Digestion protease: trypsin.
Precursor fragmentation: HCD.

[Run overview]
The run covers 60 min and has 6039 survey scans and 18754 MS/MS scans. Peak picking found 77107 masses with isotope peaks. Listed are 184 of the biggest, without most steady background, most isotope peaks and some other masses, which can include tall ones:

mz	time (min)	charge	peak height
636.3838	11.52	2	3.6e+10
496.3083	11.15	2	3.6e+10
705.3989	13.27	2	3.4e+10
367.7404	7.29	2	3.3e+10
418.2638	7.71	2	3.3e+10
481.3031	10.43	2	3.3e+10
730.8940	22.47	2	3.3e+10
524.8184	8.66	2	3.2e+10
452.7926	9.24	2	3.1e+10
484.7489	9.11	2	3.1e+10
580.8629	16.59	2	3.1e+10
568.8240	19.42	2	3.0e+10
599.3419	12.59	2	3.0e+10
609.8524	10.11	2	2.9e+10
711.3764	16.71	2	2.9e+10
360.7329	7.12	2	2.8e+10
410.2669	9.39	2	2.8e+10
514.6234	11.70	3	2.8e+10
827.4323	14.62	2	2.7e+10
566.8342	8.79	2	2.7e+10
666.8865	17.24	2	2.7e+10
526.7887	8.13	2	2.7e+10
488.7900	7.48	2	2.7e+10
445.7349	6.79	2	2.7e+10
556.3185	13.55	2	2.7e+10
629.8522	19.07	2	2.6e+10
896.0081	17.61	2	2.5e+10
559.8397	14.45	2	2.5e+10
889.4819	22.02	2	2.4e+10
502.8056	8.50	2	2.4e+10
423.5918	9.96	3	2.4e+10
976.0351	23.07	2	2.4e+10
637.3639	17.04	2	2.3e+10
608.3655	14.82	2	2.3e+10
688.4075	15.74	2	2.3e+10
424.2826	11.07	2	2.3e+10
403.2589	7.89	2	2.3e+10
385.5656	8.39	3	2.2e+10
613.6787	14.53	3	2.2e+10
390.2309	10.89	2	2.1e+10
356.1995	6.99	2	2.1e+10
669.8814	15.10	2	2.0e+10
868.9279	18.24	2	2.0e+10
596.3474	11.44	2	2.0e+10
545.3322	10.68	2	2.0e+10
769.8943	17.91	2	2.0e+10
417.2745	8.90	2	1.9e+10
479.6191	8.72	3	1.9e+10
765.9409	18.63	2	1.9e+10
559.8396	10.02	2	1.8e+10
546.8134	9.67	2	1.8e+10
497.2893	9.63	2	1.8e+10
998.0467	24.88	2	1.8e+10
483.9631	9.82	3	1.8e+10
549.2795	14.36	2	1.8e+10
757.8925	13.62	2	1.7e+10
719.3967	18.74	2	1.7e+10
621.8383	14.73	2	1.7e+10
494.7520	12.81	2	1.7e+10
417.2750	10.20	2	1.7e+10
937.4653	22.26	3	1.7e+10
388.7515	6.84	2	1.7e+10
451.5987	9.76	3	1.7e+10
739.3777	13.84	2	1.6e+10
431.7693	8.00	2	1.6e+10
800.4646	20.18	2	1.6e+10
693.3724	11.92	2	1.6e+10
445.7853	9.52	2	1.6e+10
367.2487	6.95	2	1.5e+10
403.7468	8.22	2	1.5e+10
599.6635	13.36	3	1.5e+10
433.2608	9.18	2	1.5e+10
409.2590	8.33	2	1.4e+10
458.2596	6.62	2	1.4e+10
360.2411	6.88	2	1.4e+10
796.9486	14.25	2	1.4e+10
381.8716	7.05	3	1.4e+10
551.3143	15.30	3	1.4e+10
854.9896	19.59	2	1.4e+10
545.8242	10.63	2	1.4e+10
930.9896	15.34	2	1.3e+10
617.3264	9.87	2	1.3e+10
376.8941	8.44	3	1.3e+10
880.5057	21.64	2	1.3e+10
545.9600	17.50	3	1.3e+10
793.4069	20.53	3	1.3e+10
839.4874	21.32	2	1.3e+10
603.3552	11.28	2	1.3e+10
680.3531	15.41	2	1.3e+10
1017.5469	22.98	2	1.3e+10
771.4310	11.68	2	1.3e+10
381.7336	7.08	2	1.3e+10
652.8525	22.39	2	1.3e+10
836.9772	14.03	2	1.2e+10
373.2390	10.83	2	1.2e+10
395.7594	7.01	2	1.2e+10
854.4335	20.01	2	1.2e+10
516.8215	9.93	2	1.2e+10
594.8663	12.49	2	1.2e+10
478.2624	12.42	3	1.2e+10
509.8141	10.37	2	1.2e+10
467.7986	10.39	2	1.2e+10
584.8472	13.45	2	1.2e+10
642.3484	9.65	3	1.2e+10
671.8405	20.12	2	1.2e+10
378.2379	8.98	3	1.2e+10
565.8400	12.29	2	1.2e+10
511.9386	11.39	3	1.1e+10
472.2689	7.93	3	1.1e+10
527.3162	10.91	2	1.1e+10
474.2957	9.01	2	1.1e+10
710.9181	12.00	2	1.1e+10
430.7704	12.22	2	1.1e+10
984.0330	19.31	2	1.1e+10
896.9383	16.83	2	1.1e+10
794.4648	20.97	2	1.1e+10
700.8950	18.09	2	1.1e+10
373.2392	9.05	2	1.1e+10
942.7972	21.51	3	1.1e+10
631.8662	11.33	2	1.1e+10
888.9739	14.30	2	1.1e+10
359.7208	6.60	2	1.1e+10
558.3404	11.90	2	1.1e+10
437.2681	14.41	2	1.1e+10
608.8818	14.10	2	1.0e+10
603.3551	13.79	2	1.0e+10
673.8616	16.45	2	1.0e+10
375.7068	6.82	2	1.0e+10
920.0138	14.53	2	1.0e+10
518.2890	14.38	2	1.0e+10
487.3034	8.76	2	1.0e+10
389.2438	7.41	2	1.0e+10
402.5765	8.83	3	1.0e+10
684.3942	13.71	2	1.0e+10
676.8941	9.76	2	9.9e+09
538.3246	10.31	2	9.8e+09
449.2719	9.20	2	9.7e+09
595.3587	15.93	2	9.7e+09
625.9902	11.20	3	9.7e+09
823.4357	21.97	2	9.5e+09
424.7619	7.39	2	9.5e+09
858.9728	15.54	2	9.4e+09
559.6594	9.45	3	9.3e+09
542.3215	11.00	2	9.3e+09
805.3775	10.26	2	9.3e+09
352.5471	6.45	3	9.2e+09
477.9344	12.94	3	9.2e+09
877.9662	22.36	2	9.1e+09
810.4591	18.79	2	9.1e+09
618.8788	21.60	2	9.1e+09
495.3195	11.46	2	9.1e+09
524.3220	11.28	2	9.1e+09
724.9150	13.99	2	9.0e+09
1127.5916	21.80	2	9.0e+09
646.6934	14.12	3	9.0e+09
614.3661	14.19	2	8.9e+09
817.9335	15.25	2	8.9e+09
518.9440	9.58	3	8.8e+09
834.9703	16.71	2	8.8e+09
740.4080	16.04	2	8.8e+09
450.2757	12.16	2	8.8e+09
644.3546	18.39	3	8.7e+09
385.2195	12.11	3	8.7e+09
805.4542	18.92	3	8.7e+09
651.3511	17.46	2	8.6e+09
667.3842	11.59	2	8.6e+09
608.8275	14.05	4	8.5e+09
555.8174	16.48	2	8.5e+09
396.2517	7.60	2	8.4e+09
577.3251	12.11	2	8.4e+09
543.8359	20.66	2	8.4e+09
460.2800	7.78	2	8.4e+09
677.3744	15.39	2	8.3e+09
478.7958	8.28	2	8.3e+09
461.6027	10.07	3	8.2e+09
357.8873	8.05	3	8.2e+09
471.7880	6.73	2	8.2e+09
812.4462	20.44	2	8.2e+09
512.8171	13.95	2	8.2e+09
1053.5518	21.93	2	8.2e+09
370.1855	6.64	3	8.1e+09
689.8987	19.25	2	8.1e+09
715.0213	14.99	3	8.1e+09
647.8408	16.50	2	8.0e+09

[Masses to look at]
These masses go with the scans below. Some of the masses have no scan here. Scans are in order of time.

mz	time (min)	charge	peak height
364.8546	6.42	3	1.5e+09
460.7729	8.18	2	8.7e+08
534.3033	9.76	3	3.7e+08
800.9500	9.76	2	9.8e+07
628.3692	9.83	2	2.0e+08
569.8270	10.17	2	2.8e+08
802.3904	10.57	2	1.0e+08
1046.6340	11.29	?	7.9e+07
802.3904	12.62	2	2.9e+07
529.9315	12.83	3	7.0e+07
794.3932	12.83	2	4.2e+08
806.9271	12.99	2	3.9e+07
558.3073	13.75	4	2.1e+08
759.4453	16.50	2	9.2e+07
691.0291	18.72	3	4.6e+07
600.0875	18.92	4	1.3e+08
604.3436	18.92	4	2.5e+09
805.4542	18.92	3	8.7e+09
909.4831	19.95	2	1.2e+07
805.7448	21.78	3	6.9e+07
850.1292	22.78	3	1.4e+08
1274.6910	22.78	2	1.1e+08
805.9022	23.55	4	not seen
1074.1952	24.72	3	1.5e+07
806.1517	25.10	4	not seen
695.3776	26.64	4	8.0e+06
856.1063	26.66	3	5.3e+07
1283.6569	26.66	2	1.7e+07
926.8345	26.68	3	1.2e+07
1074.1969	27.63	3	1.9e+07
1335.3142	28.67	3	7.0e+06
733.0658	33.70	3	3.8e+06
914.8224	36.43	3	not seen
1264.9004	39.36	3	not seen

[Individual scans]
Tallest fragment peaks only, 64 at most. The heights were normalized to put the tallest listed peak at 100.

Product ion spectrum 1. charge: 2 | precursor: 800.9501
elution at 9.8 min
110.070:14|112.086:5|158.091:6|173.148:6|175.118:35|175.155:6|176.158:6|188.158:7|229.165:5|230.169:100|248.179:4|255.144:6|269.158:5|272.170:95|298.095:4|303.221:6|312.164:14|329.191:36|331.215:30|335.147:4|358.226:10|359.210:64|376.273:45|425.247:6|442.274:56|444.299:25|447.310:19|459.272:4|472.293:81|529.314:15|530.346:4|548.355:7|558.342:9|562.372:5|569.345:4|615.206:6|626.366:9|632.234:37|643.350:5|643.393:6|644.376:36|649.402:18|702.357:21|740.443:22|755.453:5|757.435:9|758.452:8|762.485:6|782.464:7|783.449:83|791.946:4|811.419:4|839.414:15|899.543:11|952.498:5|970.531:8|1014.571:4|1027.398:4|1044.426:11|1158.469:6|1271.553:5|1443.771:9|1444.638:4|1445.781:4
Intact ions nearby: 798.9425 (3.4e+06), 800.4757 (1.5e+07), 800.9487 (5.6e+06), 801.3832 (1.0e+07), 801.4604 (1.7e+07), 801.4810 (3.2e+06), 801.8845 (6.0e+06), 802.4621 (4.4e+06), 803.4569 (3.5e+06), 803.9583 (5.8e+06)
Matched peaks:
376.273	y1
562.372	y3
649.402	y4
762.485	y5
899.543	y6
1014.571	y7
358.226	b1
459.272	b2
702.357	b4
839.414	b5
952.498	b6
811.419	a5
791.946	parent-H2O 2+
110.070	imm. H
230.169	whole tag
Sequences that fit: {"[+229.1629]-QTQDHISSVK[+229.1629]": "highly likely, 90%"}

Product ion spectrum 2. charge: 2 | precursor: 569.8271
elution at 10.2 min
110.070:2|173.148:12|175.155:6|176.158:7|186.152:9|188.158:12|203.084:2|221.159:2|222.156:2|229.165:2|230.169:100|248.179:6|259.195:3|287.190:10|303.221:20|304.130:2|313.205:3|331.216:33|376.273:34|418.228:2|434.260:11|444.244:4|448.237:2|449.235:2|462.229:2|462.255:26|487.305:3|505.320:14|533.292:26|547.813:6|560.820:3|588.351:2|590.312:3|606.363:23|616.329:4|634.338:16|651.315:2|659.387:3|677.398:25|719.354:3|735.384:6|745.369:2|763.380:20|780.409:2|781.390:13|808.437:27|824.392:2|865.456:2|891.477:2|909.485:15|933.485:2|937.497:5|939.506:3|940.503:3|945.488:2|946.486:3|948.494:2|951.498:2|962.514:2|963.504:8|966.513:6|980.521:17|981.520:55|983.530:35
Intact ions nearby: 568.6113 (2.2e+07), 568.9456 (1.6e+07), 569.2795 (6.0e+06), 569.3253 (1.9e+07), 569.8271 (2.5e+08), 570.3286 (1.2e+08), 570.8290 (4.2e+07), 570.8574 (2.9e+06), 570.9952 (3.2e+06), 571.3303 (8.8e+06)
Matched peaks: -
Sequences that fit: unidentified

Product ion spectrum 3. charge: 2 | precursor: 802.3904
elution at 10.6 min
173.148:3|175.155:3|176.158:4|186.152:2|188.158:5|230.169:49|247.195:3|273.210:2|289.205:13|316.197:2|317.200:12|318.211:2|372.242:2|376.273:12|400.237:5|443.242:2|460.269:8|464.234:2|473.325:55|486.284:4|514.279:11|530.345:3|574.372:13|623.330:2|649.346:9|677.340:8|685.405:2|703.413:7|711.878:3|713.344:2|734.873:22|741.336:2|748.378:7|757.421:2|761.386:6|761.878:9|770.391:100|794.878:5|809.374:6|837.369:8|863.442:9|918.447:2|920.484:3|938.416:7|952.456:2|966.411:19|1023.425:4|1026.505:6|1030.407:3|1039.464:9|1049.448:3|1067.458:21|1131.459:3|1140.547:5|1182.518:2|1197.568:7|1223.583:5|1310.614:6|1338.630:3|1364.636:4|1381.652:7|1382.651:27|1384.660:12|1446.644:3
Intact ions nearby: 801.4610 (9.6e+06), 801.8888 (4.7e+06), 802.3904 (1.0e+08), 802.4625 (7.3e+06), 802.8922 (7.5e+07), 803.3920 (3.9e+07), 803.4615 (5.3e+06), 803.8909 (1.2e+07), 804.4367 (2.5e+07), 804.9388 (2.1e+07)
Matched peaks:
376.273	y1
473.325	y2
574.372	y3
703.413	y4
863.442	y5
1026.505	y6
1140.547	y7
317.200	b1
464.234	b2
741.336	b4
1030.407	b6
1131.459	b7
685.405	y4-H2O
1223.583	y8-CH4SO
400.237	b2-CH4SO
514.279	b3-CH4SO
677.340	b4-CH4SO
837.369	b5-CH4SO
966.411	b6-CH4SO
1067.458	b7-CH4SO
289.205	a1
713.344	a4
770.391	parent-CH4SO 2+
230.169	whole tag
Sequences that fit: {"[+229.1629]-SM[+15.9949]NYC[+57.0215]ETPK[+229.1629]": "almost certain, 99%"}

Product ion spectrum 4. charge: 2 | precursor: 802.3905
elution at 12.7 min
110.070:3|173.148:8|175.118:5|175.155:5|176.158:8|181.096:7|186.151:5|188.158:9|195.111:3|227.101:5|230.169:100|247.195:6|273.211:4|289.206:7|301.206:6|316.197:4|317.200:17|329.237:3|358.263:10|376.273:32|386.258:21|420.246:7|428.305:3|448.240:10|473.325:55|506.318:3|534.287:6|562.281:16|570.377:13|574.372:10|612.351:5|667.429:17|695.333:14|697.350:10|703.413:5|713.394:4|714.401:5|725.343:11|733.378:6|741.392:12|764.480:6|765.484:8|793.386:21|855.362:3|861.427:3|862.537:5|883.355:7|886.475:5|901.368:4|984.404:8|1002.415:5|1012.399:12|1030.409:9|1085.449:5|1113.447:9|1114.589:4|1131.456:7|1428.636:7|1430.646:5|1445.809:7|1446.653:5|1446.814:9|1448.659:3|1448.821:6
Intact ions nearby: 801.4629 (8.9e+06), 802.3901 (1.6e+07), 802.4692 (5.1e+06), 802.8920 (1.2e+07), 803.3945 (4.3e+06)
The same precursor as scan 3, but 2 min later. The peaks in common include that scan's b1, b6, b7, y1, y2, y3 and y4.
Matched peaks:
376.273	y1
473.325	y2
574.372	y3
703.413	y4
317.200	b1
901.368	b5
1030.409	b6
1131.456	b7
358.263	y1-H2O
883.355	b5-H2O
1012.399	b6-H2O
1113.447	b7-H2O
289.206	a1
1002.415	a6
793.386	parent-H2O 2+
230.169	whole tag
Sequences that fit: {"[+229.1629]-SM[+15.9949]NYC[+57.0215]ETPK[+229.1629]": "almost certain, 99%"}

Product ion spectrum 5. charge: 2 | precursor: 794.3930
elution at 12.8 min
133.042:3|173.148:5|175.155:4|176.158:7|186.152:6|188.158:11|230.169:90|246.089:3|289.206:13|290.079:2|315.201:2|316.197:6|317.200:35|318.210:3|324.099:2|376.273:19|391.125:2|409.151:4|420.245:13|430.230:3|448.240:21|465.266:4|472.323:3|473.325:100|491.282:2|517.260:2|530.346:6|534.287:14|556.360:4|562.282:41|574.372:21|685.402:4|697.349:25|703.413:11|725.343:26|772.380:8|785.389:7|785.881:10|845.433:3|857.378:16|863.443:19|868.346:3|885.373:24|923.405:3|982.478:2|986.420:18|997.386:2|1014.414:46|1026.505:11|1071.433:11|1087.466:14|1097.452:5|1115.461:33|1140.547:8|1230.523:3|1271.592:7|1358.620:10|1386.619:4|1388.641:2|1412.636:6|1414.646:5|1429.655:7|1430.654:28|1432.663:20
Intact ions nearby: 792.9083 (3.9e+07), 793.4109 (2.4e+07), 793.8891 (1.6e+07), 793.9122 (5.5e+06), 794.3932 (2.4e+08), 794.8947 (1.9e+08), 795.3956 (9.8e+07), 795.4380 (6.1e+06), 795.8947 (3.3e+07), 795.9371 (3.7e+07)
Compared with scan 3, this peptide measures about 15.99 Da lighter. Shared peaks include scan 3's b1, y1, y2, y3, y4, y5, y6 and y7. Shifted by that mass: scan 3's b2 to 448.240, b4 to 725.343, b6 to 1014.414, b7 to 1115.461.
Matched peaks:
376.273	y1
473.325	y2
574.372	y3
703.413	y4
863.443	y5
1026.505	y6
1140.547	y7
1271.592	y8
317.200	b1
448.240	b2
562.282	b3
725.343	b4
885.373	b5
1014.414	b6
1115.461	b7
556.360	y3-H2O
685.402	y4-H2O
845.433	y5-H2O
430.230	b2-H2O
868.346	b5-NH3
997.386	b6-NH3
1097.452	b7-H2O
289.206	a1
420.245	a2
534.287	a3
697.349	a4
857.378	a5
986.420	a6
1087.466	a7
785.389	parent-H2O 2+
785.881	parent-NH3 2+
246.089	internal MN
290.079	internal C[+57.0215]E
324.099	internal YC[+57.0215]
391.125	internal C[+57.0215]ET
409.151	internal MNY
133.042	imm. C(cam)
230.169	whole tag
Sequences that fit: {"[+229.1629]-SMNYC[+57.0215]ETPK[+229.1629]": "almost certain, 99%"}

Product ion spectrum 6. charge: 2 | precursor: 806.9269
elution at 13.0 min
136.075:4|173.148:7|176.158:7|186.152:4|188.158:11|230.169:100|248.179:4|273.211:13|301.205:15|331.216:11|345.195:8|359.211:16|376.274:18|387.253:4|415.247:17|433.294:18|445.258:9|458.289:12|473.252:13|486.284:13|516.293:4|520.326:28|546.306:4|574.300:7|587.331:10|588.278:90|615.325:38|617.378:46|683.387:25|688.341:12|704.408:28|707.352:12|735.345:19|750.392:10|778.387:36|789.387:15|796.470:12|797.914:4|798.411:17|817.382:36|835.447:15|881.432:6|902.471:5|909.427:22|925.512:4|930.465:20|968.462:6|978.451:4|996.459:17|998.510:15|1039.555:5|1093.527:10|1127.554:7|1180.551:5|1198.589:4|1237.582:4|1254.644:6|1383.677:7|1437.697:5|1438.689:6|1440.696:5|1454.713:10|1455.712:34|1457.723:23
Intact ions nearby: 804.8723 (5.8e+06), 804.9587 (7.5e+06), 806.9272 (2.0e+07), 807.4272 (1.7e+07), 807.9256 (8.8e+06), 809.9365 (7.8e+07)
Matched peaks:
376.274	y1
433.294	y2
520.326	y3
683.387	y4
796.470	y5
925.512	y6
1039.555	y7
1254.644	y9
359.211	b1
473.252	b2
574.300	b3
688.341	b4
817.382	b5
930.465	b6
1093.527	b7
1180.551	b8
1237.582	b9
331.216	a1
445.258	a2
546.306	a3
789.387	a5
902.471	a6
797.914	parent-H2O 2+
798.411	parent-NH3 2+
136.075	imm. Y
230.169	whole tag
Sequences that fit: {"[+229.1629]-ENTNEIYSGK[+229.1629]": "almost certain, 99%"}

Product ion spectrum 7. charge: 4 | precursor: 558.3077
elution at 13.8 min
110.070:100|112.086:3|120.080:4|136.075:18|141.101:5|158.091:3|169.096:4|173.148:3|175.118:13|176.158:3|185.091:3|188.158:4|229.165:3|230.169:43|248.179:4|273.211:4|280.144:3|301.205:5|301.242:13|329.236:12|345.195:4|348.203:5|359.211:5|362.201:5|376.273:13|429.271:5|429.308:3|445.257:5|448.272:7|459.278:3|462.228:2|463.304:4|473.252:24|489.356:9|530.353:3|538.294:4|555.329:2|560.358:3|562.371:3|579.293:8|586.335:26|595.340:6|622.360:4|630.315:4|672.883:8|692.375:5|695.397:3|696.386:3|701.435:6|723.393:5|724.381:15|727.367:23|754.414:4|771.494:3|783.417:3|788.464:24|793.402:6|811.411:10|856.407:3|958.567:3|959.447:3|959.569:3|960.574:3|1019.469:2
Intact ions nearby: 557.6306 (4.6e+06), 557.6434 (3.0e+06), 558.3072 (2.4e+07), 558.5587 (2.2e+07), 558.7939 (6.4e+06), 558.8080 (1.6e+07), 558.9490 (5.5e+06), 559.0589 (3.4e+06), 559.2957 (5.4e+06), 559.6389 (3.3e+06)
Matched peaks:
376.273	y1
489.356	y2
701.435	y4
429.271	y5 2+
622.360	y9 2+
672.883	y10 2+
754.414	y11 2+
359.211	b1
473.252	b2
586.335	b3
723.393	b4
362.201	b4 2+
445.257	a2
695.397	a4
110.070	imm. H
112.086	imm. R-NH3
136.075	imm. Y
230.169	whole tag
Sequences that fit: {"[+229.1629]-ENLHYTTVADRPDIK[+229.1629]": "almost certain, 99%"}

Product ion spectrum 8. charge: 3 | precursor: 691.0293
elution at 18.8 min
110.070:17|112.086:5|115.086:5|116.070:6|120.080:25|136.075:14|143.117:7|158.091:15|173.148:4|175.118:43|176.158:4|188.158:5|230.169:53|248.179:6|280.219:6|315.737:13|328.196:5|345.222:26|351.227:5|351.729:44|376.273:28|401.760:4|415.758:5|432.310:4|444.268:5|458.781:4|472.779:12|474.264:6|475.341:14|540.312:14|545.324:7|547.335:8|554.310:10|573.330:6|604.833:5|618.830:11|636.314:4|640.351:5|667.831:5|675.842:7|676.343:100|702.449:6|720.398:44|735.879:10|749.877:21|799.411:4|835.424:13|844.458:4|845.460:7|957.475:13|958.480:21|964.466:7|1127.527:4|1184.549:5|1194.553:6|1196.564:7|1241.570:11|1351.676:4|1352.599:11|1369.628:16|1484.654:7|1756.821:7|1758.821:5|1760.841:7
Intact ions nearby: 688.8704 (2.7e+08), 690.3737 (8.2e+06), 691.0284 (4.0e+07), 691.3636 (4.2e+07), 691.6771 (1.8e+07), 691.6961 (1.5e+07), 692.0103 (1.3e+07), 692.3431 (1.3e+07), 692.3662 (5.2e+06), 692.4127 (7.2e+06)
Matched peaks:
175.118	y1
345.222	y3
474.264	y4
573.330	y5
720.398	y6
835.424	y7
964.466	y8
1127.527	y9
1184.549	y10
1241.570	y11
1369.628	y12
1484.654	y13
702.449	b2
351.729	b2 2+
415.758	b3 2+
444.268	b4 2+
472.779	b5 2+
554.310	b6 2+
618.830	b7 2+
1351.676	b8
676.343	b8 2+
749.877	b9 2+
799.411	b10 2+
158.091	y1-NH3
328.196	y3-NH3
1352.599	y12-NH3
667.831	b8-NH3 2+
112.086	imm. R-NH3
120.080	imm. F
136.075	imm. Y
230.169	whole tag
Sequences that fit: {"[+229.1629]-K[+229.1629]DQGGYEDFVEGLR": "almost certain, 99%"}

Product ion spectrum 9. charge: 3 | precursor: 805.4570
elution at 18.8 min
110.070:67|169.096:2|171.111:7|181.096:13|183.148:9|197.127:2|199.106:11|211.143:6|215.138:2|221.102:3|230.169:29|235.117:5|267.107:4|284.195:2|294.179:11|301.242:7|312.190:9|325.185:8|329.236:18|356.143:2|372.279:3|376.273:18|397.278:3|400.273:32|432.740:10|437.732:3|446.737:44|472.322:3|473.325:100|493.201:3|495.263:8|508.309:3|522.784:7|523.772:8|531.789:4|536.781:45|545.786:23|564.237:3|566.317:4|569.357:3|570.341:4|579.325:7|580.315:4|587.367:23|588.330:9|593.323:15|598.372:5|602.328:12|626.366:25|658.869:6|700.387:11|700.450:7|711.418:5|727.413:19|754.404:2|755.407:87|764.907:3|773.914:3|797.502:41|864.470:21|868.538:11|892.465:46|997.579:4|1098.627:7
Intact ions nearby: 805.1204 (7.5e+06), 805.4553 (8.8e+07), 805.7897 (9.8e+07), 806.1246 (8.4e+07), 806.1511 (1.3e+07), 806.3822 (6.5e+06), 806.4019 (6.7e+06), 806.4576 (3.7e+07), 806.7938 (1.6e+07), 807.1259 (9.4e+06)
Matched peaks:
376.273	y1
473.325	y2
587.367	y3
700.450	y4
797.502	y5
868.538	y6
997.579	y7
1098.627	y8
329.236	b1
400.273	b2
626.366	b4
755.407	b5
892.465	b6
446.737	b6 2+
495.263	b7 2+
545.786	b8 2+
602.328	b9 2+
658.869	b10 2+
773.914	b12 2+
569.357	y3-H2O
570.341	y3-NH3
437.732	b6-H2O 2+
536.781	b8-H2O 2+
593.323	b9-H2O 2+
700.387	b11-H2O 2+
764.907	b12-H2O 2+
301.242	a1
372.279	a2
598.372	a4
727.413	a5
864.470	a6
169.096	internal AP
171.111	internal PT-CO
181.096	internal PT-H2O
183.148	internal PL-CO
197.127	internal TL-H2O
199.106	internal PT
211.143	internal PL
215.138	internal TL
235.117	internal HP
267.107	internal EH
294.179	internal PTL-H2O
312.190	internal PTL
325.185	internal PLN
356.143	internal PEE
493.201	internal PEEH
110.070	imm. H
230.169	whole tag
Sequences that fit: {"[+229.1629]-VAPEEHPTLLTEAPLNPK[+229.1629]": "almost certain, 99%"}

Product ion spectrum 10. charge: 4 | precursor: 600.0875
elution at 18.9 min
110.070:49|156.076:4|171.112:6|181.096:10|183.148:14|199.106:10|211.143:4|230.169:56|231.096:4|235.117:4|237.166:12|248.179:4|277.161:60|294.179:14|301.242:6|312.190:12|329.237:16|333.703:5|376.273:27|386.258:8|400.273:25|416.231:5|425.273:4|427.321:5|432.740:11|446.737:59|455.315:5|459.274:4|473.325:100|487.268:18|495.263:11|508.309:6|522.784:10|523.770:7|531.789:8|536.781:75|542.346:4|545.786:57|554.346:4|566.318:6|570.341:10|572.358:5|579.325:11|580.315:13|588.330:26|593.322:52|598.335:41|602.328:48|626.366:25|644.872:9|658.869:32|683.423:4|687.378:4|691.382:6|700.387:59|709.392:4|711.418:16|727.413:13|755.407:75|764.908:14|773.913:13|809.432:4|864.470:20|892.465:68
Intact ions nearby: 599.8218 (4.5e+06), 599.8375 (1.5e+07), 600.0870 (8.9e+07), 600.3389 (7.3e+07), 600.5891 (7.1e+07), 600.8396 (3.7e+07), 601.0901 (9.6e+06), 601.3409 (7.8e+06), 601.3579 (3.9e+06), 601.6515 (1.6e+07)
Against scan 9, this peptide measures about 17.03 Da lighter. Shared peaks include scan 9's b6 2+, b7 2+, b8 2+, b9 2+, b10 2+, b12 2+, y1 and y2. Shifted by that mass: that scan's y3 to 570.341, y4 to 683.423.
Matched peaks:
376.273	y1
473.325	y2
237.166	y2 2+
570.341	y3
683.423	y4
329.237	b1
400.273	b2
626.366	b4
755.407	b5
892.465	b6
446.737	b6 2+
495.263	b7 2+
545.786	b8 2+
602.328	b9 2+
658.869	b10 2+
709.392	b11 2+
773.913	b12 2+
809.432	b13 2+
455.315	y2-H2O
277.161	y3-NH3 2+
333.703	y4-NH3 2+
536.781	b8-H2O 2+
593.322	b9-H2O 2+
700.387	b11-H2O 2+
764.908	b12-H2O 2+
301.242	a1
727.413	a5
864.470	a6
171.112	internal PT-CO
181.096	internal PT-H2O
183.148	internal PL-CO
199.106	internal PT
211.143	internal PL
231.096	internal TE
235.117	internal HP
294.179	internal PTL-H2O
312.190	internal PTL
425.273	internal PTLL
110.070	imm. H
230.169	whole tag
Sequences that fit: {"[+229.1629]-VAPEEHPTLLTEAPLN[-17.0265]PK[+229.1629]": "more likely than not, 75%"}

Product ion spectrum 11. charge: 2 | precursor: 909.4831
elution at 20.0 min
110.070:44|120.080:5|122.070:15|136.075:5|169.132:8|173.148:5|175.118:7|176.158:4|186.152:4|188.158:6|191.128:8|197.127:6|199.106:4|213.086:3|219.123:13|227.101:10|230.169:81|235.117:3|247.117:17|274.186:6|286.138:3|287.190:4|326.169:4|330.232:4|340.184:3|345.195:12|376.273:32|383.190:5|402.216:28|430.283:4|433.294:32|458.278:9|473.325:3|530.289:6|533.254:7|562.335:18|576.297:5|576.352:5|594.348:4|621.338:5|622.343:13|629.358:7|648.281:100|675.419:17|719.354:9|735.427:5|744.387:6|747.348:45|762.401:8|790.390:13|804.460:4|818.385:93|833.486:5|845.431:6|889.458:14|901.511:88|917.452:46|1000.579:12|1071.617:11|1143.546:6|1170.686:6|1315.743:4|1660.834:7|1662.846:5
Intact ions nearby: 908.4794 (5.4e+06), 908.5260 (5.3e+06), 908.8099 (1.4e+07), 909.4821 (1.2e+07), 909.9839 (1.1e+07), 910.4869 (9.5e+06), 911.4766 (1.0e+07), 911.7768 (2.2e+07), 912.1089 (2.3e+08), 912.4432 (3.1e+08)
Matched peaks:
376.273	y1
433.294	y2
562.335	y3
675.419	y4
804.460	y5
901.511	y6
1000.579	y7
1071.617	y8
1170.686	y9
287.190	b1
402.216	b2
533.254	b3
648.281	b4
747.348	b5
818.385	b6
917.452	b7
1143.546	b9
719.354	a5
790.390	a6
889.458	a7
169.132	internal VP-CO
197.127	internal VP
199.106	internal PE-CO
227.101	internal PE
286.138	internal DVA
326.169	internal VPE
340.184	internal PEI
230.169	whole tag
Sequences that fit: {"[+229.1629]-GDMDVAVPEIEGK[+229.1629]": "almost certain, 99%"}

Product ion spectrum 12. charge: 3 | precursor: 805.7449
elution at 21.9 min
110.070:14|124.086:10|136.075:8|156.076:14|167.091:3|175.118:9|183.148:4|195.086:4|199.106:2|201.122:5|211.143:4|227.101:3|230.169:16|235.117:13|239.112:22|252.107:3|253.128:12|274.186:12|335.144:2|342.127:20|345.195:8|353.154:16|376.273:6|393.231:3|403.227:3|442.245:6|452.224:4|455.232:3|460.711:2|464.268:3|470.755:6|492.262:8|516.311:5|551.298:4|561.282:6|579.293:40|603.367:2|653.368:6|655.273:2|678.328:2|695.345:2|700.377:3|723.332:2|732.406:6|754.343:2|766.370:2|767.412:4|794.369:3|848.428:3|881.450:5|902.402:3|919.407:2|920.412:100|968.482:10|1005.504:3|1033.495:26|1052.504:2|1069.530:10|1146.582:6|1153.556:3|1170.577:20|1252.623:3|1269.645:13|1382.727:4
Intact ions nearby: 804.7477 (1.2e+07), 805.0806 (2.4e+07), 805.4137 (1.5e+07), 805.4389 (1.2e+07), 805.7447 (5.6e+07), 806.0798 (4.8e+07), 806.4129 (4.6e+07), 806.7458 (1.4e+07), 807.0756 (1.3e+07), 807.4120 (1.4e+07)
Matched peaks:
175.118	y1
274.186	y2
403.227	y3
516.311	y4
653.368	y5
767.412	y6
881.450	y7
968.482	y8
1069.530	y9
1170.577	y10
1269.645	y11
1382.727	y12
345.195	b1
492.262	b2
579.293	b3
920.412	b6
1033.495	b7
1146.582	b8
1052.504	y9-NH3
1153.556	y10-NH3
1252.623	y11-NH3
561.282	b3-H2O
902.402	b6-H2O
464.268	a2
551.298	a3
1005.504	a7
199.106	internal PE-CO
201.122	internal VT
227.101	internal PE
252.107	internal NH
342.127	internal PED
110.070	imm. H
230.169	whole tag
Sequences that fit: {"[+229.1629]-DFSPEDIIVTTSNNHIEVR": "almost certain, 99%"}

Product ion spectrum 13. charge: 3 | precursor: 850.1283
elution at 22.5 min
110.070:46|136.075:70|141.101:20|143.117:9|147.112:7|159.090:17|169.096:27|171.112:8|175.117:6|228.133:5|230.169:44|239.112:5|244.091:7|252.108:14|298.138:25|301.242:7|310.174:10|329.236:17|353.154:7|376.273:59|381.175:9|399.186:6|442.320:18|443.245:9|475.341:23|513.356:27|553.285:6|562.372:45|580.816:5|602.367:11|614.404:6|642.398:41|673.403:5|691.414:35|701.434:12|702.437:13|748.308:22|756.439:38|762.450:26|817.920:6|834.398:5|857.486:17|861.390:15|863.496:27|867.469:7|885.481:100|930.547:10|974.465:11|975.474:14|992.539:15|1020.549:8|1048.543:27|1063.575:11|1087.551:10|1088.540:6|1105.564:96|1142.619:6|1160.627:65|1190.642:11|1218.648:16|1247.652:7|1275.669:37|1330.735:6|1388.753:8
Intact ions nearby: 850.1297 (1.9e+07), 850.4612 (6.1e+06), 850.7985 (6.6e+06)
Matched peaks:
376.273	y1
475.341	y2
562.372	y3
691.414	y4
762.450	y5
863.496	y6
992.539	y7
1063.575	y8
1160.627	y9
580.816	y9 2+
1330.735	y11
329.236	b1
442.320	b2
513.356	b3
642.398	b4
756.439	b5
885.481	b6
1048.543	b7
1105.564	b8
1218.648	b9
1275.669	b10
1388.753	b11
673.403	y4-H2O
1142.619	y9-H2O
867.469	b6-H2O
1087.551	b8-H2O
1088.540	b8-NH3
301.242	a1
614.404	a4
857.486	a6
1020.549	a7
141.101	internal PA-CO
143.117	internal GI-CO
169.096	internal PA
171.112	internal GI
228.133	internal GIG
244.091	internal EN
298.138	internal PAE
399.186	internal PAET
136.075	imm. Y
230.169	whole tag
Sequences that fit: {"[+229.1629]-VLAENEYGIGLPAETAESVK[+229.1629]": "almost certain, 99%"}

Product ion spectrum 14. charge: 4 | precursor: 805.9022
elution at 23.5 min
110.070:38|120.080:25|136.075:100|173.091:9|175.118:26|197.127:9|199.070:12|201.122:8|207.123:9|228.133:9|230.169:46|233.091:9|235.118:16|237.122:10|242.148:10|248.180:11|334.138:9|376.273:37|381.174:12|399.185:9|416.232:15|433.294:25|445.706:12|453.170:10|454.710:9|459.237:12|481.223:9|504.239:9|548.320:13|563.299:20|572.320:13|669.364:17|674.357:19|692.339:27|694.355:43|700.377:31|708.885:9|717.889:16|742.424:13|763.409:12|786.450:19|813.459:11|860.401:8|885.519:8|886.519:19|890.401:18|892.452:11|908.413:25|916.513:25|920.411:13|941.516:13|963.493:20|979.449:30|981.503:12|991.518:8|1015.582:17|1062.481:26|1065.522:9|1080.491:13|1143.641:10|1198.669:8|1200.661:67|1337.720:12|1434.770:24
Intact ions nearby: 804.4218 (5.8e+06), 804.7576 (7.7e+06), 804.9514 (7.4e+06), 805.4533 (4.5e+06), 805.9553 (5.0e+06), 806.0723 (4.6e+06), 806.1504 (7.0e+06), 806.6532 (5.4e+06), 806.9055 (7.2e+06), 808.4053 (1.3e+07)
Matched peaks:
175.118	y1
916.513	y9
1015.582	y10
1143.641	y11
572.320	y11 2+
1200.661	y12
1337.720	y13
669.364	y13 2+
1434.770	y14
717.889	y14 2+
416.232	b2
563.299	b3
692.339	b4
908.413	b6
979.449	b7
1080.491	b8
708.885	y14-H2O 2+
890.401	b6-H2O
1062.481	b8-H2O
173.091	internal TA
207.123	internal PH-CO
228.133	internal QV
235.118	internal PH
242.148	internal AVA
110.070	imm. H
120.080	imm. F
136.075	imm. Y
230.169	whole tag
Sequences that fit: {"[+229.1629]-ADFEDTATYSAVATNPHGQVSTNAAVVVR": "highly likely, 90%"}

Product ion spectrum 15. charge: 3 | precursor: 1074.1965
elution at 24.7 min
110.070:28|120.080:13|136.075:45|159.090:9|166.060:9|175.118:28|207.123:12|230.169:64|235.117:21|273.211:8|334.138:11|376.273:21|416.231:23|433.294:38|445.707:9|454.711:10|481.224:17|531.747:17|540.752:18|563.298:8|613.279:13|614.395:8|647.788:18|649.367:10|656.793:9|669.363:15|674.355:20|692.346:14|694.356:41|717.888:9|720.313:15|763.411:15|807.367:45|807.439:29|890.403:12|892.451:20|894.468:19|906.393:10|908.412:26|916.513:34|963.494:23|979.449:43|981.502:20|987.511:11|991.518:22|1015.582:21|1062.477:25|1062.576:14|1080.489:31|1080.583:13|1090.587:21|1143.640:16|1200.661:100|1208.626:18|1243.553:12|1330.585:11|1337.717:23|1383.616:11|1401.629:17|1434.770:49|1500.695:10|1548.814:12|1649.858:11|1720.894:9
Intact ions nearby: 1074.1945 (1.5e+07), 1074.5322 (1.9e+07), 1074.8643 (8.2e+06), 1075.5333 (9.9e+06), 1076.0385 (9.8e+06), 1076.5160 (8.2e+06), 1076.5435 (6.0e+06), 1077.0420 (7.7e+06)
Same neutral mass as scan 14, in a different charge state. Recurring here: that scan's y9, y10, y11, y12, y13, y13 2+, y14 and y14 2+.
Matched peaks:
175.118	y1
614.395	y6
916.513	y9
1015.582	y10
1143.640	y11
1200.661	y12
1337.717	y13
669.363	y13 2+
1434.770	y14
717.888	y14 2+
1548.814	y15
1649.858	y16
1720.894	y17
416.231	b2
563.298	b3
692.346	b4
807.367	b5
908.412	b6
979.449	b7
1080.489	b8
1243.553	b9
1330.585	b10
1401.629	b11
1500.695	b12
890.403	b6-H2O
1062.477	b8-H2O
1383.616	b11-H2O
273.211	a1
207.123	internal PH-CO
235.117	internal PH
110.070	imm. H
120.080	imm. F
136.075	imm. Y
230.169	whole tag
Sequences that fit: {"[+229.1629]-ADFEDTATYSAVATNPHGQVSTNAAVVVR": "almost certain, 99%"}

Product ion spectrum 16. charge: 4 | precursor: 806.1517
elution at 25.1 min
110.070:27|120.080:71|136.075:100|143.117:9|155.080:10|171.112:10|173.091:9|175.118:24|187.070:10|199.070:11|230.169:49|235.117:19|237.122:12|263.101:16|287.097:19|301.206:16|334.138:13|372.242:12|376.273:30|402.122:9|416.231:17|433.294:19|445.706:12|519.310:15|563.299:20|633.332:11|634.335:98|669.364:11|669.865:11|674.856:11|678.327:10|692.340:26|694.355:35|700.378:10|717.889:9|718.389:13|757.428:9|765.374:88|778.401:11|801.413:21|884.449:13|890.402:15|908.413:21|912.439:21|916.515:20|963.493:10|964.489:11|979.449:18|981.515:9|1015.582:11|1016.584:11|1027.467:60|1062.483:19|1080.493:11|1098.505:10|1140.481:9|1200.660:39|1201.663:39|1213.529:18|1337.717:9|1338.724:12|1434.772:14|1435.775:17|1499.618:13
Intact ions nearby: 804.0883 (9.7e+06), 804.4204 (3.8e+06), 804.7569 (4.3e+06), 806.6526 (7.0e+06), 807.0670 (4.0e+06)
Matched peaks:
175.118	y1
916.515	y9
1015.582	y10
1200.660	y12
1337.717	y13
669.364	y13 2+
1434.772	y14
717.889	y14 2+
301.206	b1
416.231	b2
563.299	b3
692.340	b4
908.413	b6
979.449	b7
1080.493	b8
890.402	b6-H2O
1062.483	b8-H2O
110.070	imm. H
120.080	imm. F
136.075	imm. Y
230.169	whole tag
669.865	y13 2+ isotope
718.389	y14 2+ isotope
1016.584	y10 isotope
1201.663	y12 isotope
1338.724	y13 isotope
1435.775	y14 isotope
Sequences that fit: {"[+229.1629]-ADFEDTATYSAVATNPHGQVSTNAAVVVR selected as M+1": "highly likely, 90%"}

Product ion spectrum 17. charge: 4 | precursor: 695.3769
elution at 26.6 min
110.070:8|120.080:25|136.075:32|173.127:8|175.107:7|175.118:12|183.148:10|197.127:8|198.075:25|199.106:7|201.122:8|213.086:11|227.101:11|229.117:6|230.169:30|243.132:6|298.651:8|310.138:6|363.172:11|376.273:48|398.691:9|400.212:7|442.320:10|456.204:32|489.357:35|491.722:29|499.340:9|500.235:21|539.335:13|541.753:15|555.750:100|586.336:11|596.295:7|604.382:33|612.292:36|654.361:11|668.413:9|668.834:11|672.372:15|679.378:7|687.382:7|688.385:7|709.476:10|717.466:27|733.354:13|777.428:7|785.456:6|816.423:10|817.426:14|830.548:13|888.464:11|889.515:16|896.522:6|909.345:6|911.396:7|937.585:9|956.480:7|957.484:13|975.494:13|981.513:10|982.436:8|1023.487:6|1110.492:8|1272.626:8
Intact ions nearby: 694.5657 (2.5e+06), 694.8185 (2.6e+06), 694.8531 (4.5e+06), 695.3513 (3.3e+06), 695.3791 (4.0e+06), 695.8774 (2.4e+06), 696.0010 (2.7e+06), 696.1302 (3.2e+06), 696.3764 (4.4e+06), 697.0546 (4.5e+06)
Matched peaks:
376.273	y1
489.357	y2
604.382	y3
717.466	y4
830.548	y5
596.295	b4
298.651	b4 2+
363.172	b5 2+
398.691	b6 2+
911.396	b7
456.204	b7 2+
982.436	b8
491.722	b8 2+
1110.492	b9
555.750	b9 2+
612.292	b10 2+
668.834	b11 2+
733.354	b12 2+
201.122	internal LD-CO
229.117	internal LD
243.132	internal LE
110.070	imm. H
230.169	whole tag
Sequences that fit: {"[+229.1629]-N[+0.9840]GGHEADAQILELNQQLLDLK[+229.1629]": "highly likely, 95%"}

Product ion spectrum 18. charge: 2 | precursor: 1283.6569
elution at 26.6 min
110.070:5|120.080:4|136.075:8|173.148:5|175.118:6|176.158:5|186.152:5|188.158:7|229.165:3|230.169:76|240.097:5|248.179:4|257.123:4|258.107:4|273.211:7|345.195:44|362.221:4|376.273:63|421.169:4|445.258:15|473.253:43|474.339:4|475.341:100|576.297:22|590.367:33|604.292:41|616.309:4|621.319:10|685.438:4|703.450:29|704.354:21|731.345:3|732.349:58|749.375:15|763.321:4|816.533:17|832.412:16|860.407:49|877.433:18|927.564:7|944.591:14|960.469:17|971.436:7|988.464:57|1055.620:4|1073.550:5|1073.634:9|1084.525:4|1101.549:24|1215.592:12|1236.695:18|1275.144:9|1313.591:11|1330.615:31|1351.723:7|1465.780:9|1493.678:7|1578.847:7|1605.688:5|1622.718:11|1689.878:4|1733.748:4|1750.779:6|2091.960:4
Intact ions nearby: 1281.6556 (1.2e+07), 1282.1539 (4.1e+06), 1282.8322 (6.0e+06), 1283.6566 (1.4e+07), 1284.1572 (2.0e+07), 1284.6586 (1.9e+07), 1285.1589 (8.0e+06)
Matched peaks:
376.273	y1
475.341	y2
590.367	y3
703.450	y4
816.533	y5
944.591	y6
1073.634	y7
1236.695	y8
1351.723	y9
1578.847	y11
345.195	b1
473.253	b2
604.292	b3
732.349	b4
860.407	b5
988.464	b6
1101.549	b7
1215.592	b8
1330.615	b9
1493.678	b10
1622.718	b11
1750.779	b12
2091.960	b15
685.438	y4-H2O
927.564	y6-NH3
1055.620	y7-H2O
1689.878	y12-NH3
971.436	b6-NH3
1084.525	b7-NH3
1313.591	b9-NH3
1605.688	b11-NH3
1733.748	b12-NH3
445.258	a2
576.297	a3
704.354	a4
832.412	a5
960.469	a6
1073.550	a7
1275.144	parent-NH3 2+
240.097	internal EQ-H2O
257.123	internal QQ
258.107	internal EQ
421.169	internal YEQ
136.075	imm. Y
230.169	whole tag
Sequences that fit: {"[+229.1629]-DQMQQQLNDYEQLLDVK[+229.1629]": "almost certain, 99%"}

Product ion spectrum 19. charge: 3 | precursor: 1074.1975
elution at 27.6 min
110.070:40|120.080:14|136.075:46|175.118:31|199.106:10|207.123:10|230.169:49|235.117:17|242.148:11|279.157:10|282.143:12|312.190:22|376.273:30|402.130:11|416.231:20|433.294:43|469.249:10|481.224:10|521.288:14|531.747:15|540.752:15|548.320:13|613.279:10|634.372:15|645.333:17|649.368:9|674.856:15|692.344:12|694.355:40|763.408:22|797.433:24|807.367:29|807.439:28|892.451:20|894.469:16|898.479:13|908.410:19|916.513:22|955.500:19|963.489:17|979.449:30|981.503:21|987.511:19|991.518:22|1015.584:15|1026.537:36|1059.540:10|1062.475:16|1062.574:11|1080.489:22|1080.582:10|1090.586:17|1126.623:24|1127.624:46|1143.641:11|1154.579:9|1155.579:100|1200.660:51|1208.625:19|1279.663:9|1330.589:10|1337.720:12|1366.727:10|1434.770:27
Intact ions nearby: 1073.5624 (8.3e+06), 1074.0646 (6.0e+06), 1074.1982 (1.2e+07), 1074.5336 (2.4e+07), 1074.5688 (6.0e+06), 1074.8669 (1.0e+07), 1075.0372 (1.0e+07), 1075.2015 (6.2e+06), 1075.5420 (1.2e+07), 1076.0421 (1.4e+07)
The same precursor as scan 15, but 3 min later. The peaks in common include that scan's b10, y1, y9, y10, y11, y12, y13 and y14.
Matched peaks:
175.118	y1
916.513	y9
1015.584	y10
1143.641	y11
1200.660	y12
1337.720	y13
1434.770	y14
416.231	b2
692.344	b4
807.367	b5
908.410	b6
979.449	b7
1080.489	b8
1330.589	b10
1126.623	y11-NH3
242.148	internal AVA
110.070	imm. H
120.080	imm. F
136.075	imm. Y
230.169	whole tag
Sequences that fit: {"[+229.1629]-ADFEDTATYSAVATNPHGQVSTNAAVVVR": "almost certain, 99%"}
Probably mixed in: [+229.1629]-STFEISSVQASDEGNYSVVVENTDGK[+229.1629], charge 3, m/z 1074.20; its peaks: y1 376.273, y2 433.294, y3 548.320, y4 649.368, b4 694.355, y5 763.408, b5 807.439, y6 892.451, b6 894.469, b7 981.503, y7 991.518, y8 1090.586, b9 1208.625, b10 1279.663

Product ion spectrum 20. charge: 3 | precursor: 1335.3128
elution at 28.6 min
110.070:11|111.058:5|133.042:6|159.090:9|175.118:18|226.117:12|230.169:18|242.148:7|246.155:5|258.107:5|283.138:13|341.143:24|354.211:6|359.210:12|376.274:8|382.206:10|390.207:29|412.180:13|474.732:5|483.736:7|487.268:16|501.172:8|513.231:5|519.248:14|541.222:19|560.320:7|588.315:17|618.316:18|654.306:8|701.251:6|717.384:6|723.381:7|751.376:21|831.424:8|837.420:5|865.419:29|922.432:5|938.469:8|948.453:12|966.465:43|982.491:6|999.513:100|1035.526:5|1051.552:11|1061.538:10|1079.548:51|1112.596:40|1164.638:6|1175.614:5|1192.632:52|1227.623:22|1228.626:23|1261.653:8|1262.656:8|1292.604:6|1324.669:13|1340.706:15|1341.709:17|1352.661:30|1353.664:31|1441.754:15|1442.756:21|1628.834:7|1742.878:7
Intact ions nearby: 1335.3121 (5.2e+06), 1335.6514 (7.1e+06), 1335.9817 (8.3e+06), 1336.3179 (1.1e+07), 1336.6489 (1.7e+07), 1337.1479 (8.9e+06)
Matched peaks:
175.118	y1
246.155	y2
390.207	y4
519.248	y5
618.316	y6
717.384	y7
831.424	y8
999.513	y10
1112.596	y11
1227.623	y12
1340.706	y13
1441.754	y14
359.210	b1
487.268	b2
588.315	b3
751.376	b4
865.419	b5
966.465	b6
1079.548	b7
1192.632	b8
1352.661	b9
982.491	y10-NH3
948.453	b6-H2O
1061.538	b7-H2O
1175.614	b8-NH3
560.320	a3
723.381	a4
837.420	a5
938.469	a6
1051.552	a7
1164.638	a8
1324.669	a9
226.117	internal PQ
242.148	internal LQ
258.107	internal QE
283.138	internal PAN
341.143	internal PQD
382.206	internal PANV
412.180	internal PQDA
501.172	internal C[+57.0215]PQD
541.222	internal PQDAE
654.306	internal PQDAEL
133.042	imm. C(cam)
159.090	imm. W
230.169	whole tag
1228.626	y12 isotope
1341.709	y13 isotope
1353.664	b9 isotope
1442.756	y14 isotope
Sequences that fit: {"[+229.1629]-EQTYNTLLC[+57.0215]PQDAELQENWTLDLPANVVEGSAR": "almost certain, 99%"}

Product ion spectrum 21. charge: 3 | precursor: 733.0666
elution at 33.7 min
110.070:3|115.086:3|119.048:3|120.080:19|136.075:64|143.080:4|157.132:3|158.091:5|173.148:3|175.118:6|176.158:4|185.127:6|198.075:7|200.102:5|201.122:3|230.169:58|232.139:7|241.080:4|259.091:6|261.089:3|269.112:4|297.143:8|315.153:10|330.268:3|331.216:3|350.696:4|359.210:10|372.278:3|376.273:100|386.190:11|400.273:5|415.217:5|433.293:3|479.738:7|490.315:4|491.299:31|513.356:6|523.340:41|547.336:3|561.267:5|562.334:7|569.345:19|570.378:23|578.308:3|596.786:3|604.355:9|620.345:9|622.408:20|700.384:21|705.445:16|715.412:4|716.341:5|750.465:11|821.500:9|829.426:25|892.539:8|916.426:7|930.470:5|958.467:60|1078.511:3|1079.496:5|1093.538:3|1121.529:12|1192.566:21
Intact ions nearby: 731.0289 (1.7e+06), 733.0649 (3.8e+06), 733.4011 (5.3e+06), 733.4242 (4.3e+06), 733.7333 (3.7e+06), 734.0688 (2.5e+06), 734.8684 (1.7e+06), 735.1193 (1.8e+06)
Matched peaks:
376.273	y1
523.340	y2
622.408	y3
750.465	y4
821.500	y5
892.539	y6
359.210	b1
569.345	b3
700.384	b4
829.426	b5
958.467	b6
1121.529	b7
1192.566	b8
331.216	a1
930.470	a6
1093.538	a7
115.086	internal AA-CO
143.080	internal AA
157.132	internal AI-CO
185.127	internal AI
200.102	internal AQ
241.080	internal EE-H2O
259.091	internal EE
261.089	internal ME
120.080	imm. F
136.075	imm. Y
230.169	whole tag
Sequences that fit: {"[+229.1629]-EPLMEEYAIAAQVFK[+229.1629]": "almost certain, 99%"}

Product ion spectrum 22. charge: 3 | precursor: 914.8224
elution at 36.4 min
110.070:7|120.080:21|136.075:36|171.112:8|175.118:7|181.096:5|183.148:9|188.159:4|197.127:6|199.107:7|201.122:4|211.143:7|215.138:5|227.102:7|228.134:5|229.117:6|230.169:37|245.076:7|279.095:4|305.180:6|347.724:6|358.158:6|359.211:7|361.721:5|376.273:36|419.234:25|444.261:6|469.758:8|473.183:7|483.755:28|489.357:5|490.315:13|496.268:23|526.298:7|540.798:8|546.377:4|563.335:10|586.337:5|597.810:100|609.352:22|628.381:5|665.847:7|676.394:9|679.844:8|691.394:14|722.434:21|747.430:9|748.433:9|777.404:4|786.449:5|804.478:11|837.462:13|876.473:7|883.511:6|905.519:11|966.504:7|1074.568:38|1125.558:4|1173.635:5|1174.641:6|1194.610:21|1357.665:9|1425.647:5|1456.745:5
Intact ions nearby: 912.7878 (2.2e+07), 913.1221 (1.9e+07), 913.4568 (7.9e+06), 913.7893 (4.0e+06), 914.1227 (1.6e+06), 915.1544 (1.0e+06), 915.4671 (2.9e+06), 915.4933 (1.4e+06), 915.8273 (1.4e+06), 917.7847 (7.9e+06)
Matched peaks:
376.273	y1
490.315	y2
676.394	y3
747.430	y4
876.473	y5
1074.568	y7
1173.635	y8
359.211	b1
496.268	b2
609.352	b3
305.180	b3 2+
722.434	b4
361.721	b4 2+
837.462	b5
419.234	b5 2+
966.504	b6
483.755	b6 2+
1194.610	b8
597.810	b8 2+
1357.665	b9
1456.745	b10
171.112	internal PT-CO
181.096	internal PT-H2O
197.127	internal VP
199.107	internal PT
201.122	internal ID-CO
229.117	internal ID
245.076	internal DE
279.095	internal DY
358.158	internal IDE
473.183	internal DELD
110.070	imm. H
136.075	imm. Y
230.169	whole tag
1174.641	y8 isotope
Sequences that fit: {"[+229.1629]-EHLIDELDYVLVPTEAWNK[+229.1629]": "almost certain, 99%"}

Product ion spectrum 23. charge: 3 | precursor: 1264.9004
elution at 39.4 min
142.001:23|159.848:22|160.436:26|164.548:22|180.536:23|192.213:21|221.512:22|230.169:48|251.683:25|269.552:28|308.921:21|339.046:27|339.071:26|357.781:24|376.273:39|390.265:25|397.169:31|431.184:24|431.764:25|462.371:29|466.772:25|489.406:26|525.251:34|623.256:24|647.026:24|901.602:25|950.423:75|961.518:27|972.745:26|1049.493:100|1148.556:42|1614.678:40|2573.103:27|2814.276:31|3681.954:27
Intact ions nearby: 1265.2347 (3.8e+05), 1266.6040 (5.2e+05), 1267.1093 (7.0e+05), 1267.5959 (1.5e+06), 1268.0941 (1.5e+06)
Matched peaks:
1614.678	y13
950.423	b6
1049.493	b7
1148.556	b8
230.169	whole tag
Sequences that fit: {"[+229.1629]-AEEDEFVVLAC[+57.0215]DGIWDVMSNEELC[+57.0215]EFVNSR selected as M+1": "about even, 60%"}

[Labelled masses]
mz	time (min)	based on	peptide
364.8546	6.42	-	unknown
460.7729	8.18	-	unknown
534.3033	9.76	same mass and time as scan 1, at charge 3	[+229.1629]-QTQDHISSVK[+229.1629]
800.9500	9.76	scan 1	[+229.1629]-QTQDHISSVK[+229.1629]
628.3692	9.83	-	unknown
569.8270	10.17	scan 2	unknown
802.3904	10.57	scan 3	[+229.1629]-SM[+15.9949]NYC[+57.0215]ETPK[+229.1629]
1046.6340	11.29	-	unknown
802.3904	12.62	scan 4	[+229.1629]-SM[+15.9949]NYC[+57.0215]ETPK[+229.1629]
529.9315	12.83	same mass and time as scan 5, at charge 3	[+229.1629]-SMNYC[+57.0215]ETPK[+229.1629]
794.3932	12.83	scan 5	[+229.1629]-SMNYC[+57.0215]ETPK[+229.1629]
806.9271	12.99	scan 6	[+229.1629]-ENTNEIYSGK[+229.1629]
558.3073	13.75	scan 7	[+229.1629]-ENLHYTTVADRPDIK[+229.1629]
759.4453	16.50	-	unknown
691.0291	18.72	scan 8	[+229.1629]-K[+229.1629]DQGGYEDFVEGLR
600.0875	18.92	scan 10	[+229.1629]-VAPEEHPTLLTEAPLN[-17.0265]PK[+229.1629] (uncertain)
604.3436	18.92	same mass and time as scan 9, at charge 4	[+229.1629]-VAPEEHPTLLTEAPLNPK[+229.1629]
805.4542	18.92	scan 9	[+229.1629]-VAPEEHPTLLTEAPLNPK[+229.1629]
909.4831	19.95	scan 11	[+229.1629]-GDMDVAVPEIEGK[+229.1629]
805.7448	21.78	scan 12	[+229.1629]-DFSPEDIIVTTSNNHIEVR
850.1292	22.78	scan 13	[+229.1629]-VLAENEYGIGLPAETAESVK[+229.1629]
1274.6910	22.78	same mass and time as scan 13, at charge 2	[+229.1629]-VLAENEYGIGLPAETAESVK[+229.1629]
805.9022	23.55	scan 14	[+229.1629]-ADFEDTATYSAVATNPHGQVSTNAAVVVR
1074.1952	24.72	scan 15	[+229.1629]-ADFEDTATYSAVATNPHGQVSTNAAVVVR
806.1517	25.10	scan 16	[+229.1629]-ADFEDTATYSAVATNPHGQVSTNAAVVVR selected as M+1
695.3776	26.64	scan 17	[+229.1629]-N[+0.9840]GGHEADAQILELNQQLLDLK[+229.1629]
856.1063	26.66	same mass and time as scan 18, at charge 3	[+229.1629]-DQMQQQLNDYEQLLDVK[+229.1629]
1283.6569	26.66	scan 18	[+229.1629]-DQMQQQLNDYEQLLDVK[+229.1629]
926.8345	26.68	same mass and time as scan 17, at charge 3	[+229.1629]-N[+0.9840]GGHEADAQILELNQQLLDLK[+229.1629]
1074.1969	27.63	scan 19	[+229.1629]-ADFEDTATYSAVATNPHGQVSTNAAVVVR
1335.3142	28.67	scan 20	[+229.1629]-EQTYNTLLC[+57.0215]PQDAELQENWTLDLPANVVEGSAR
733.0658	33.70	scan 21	[+229.1629]-EPLMEEYAIAAQVFK[+229.1629]
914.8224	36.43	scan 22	[+229.1629]-EHLIDELDYVLVPTEAWNK[+229.1629]
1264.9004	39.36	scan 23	[+229.1629]-AEEDEFVVLAC[+57.0215]DGIWDVMSNEELC[+57.0215]EFVNSR selected as M+1 (uncertain)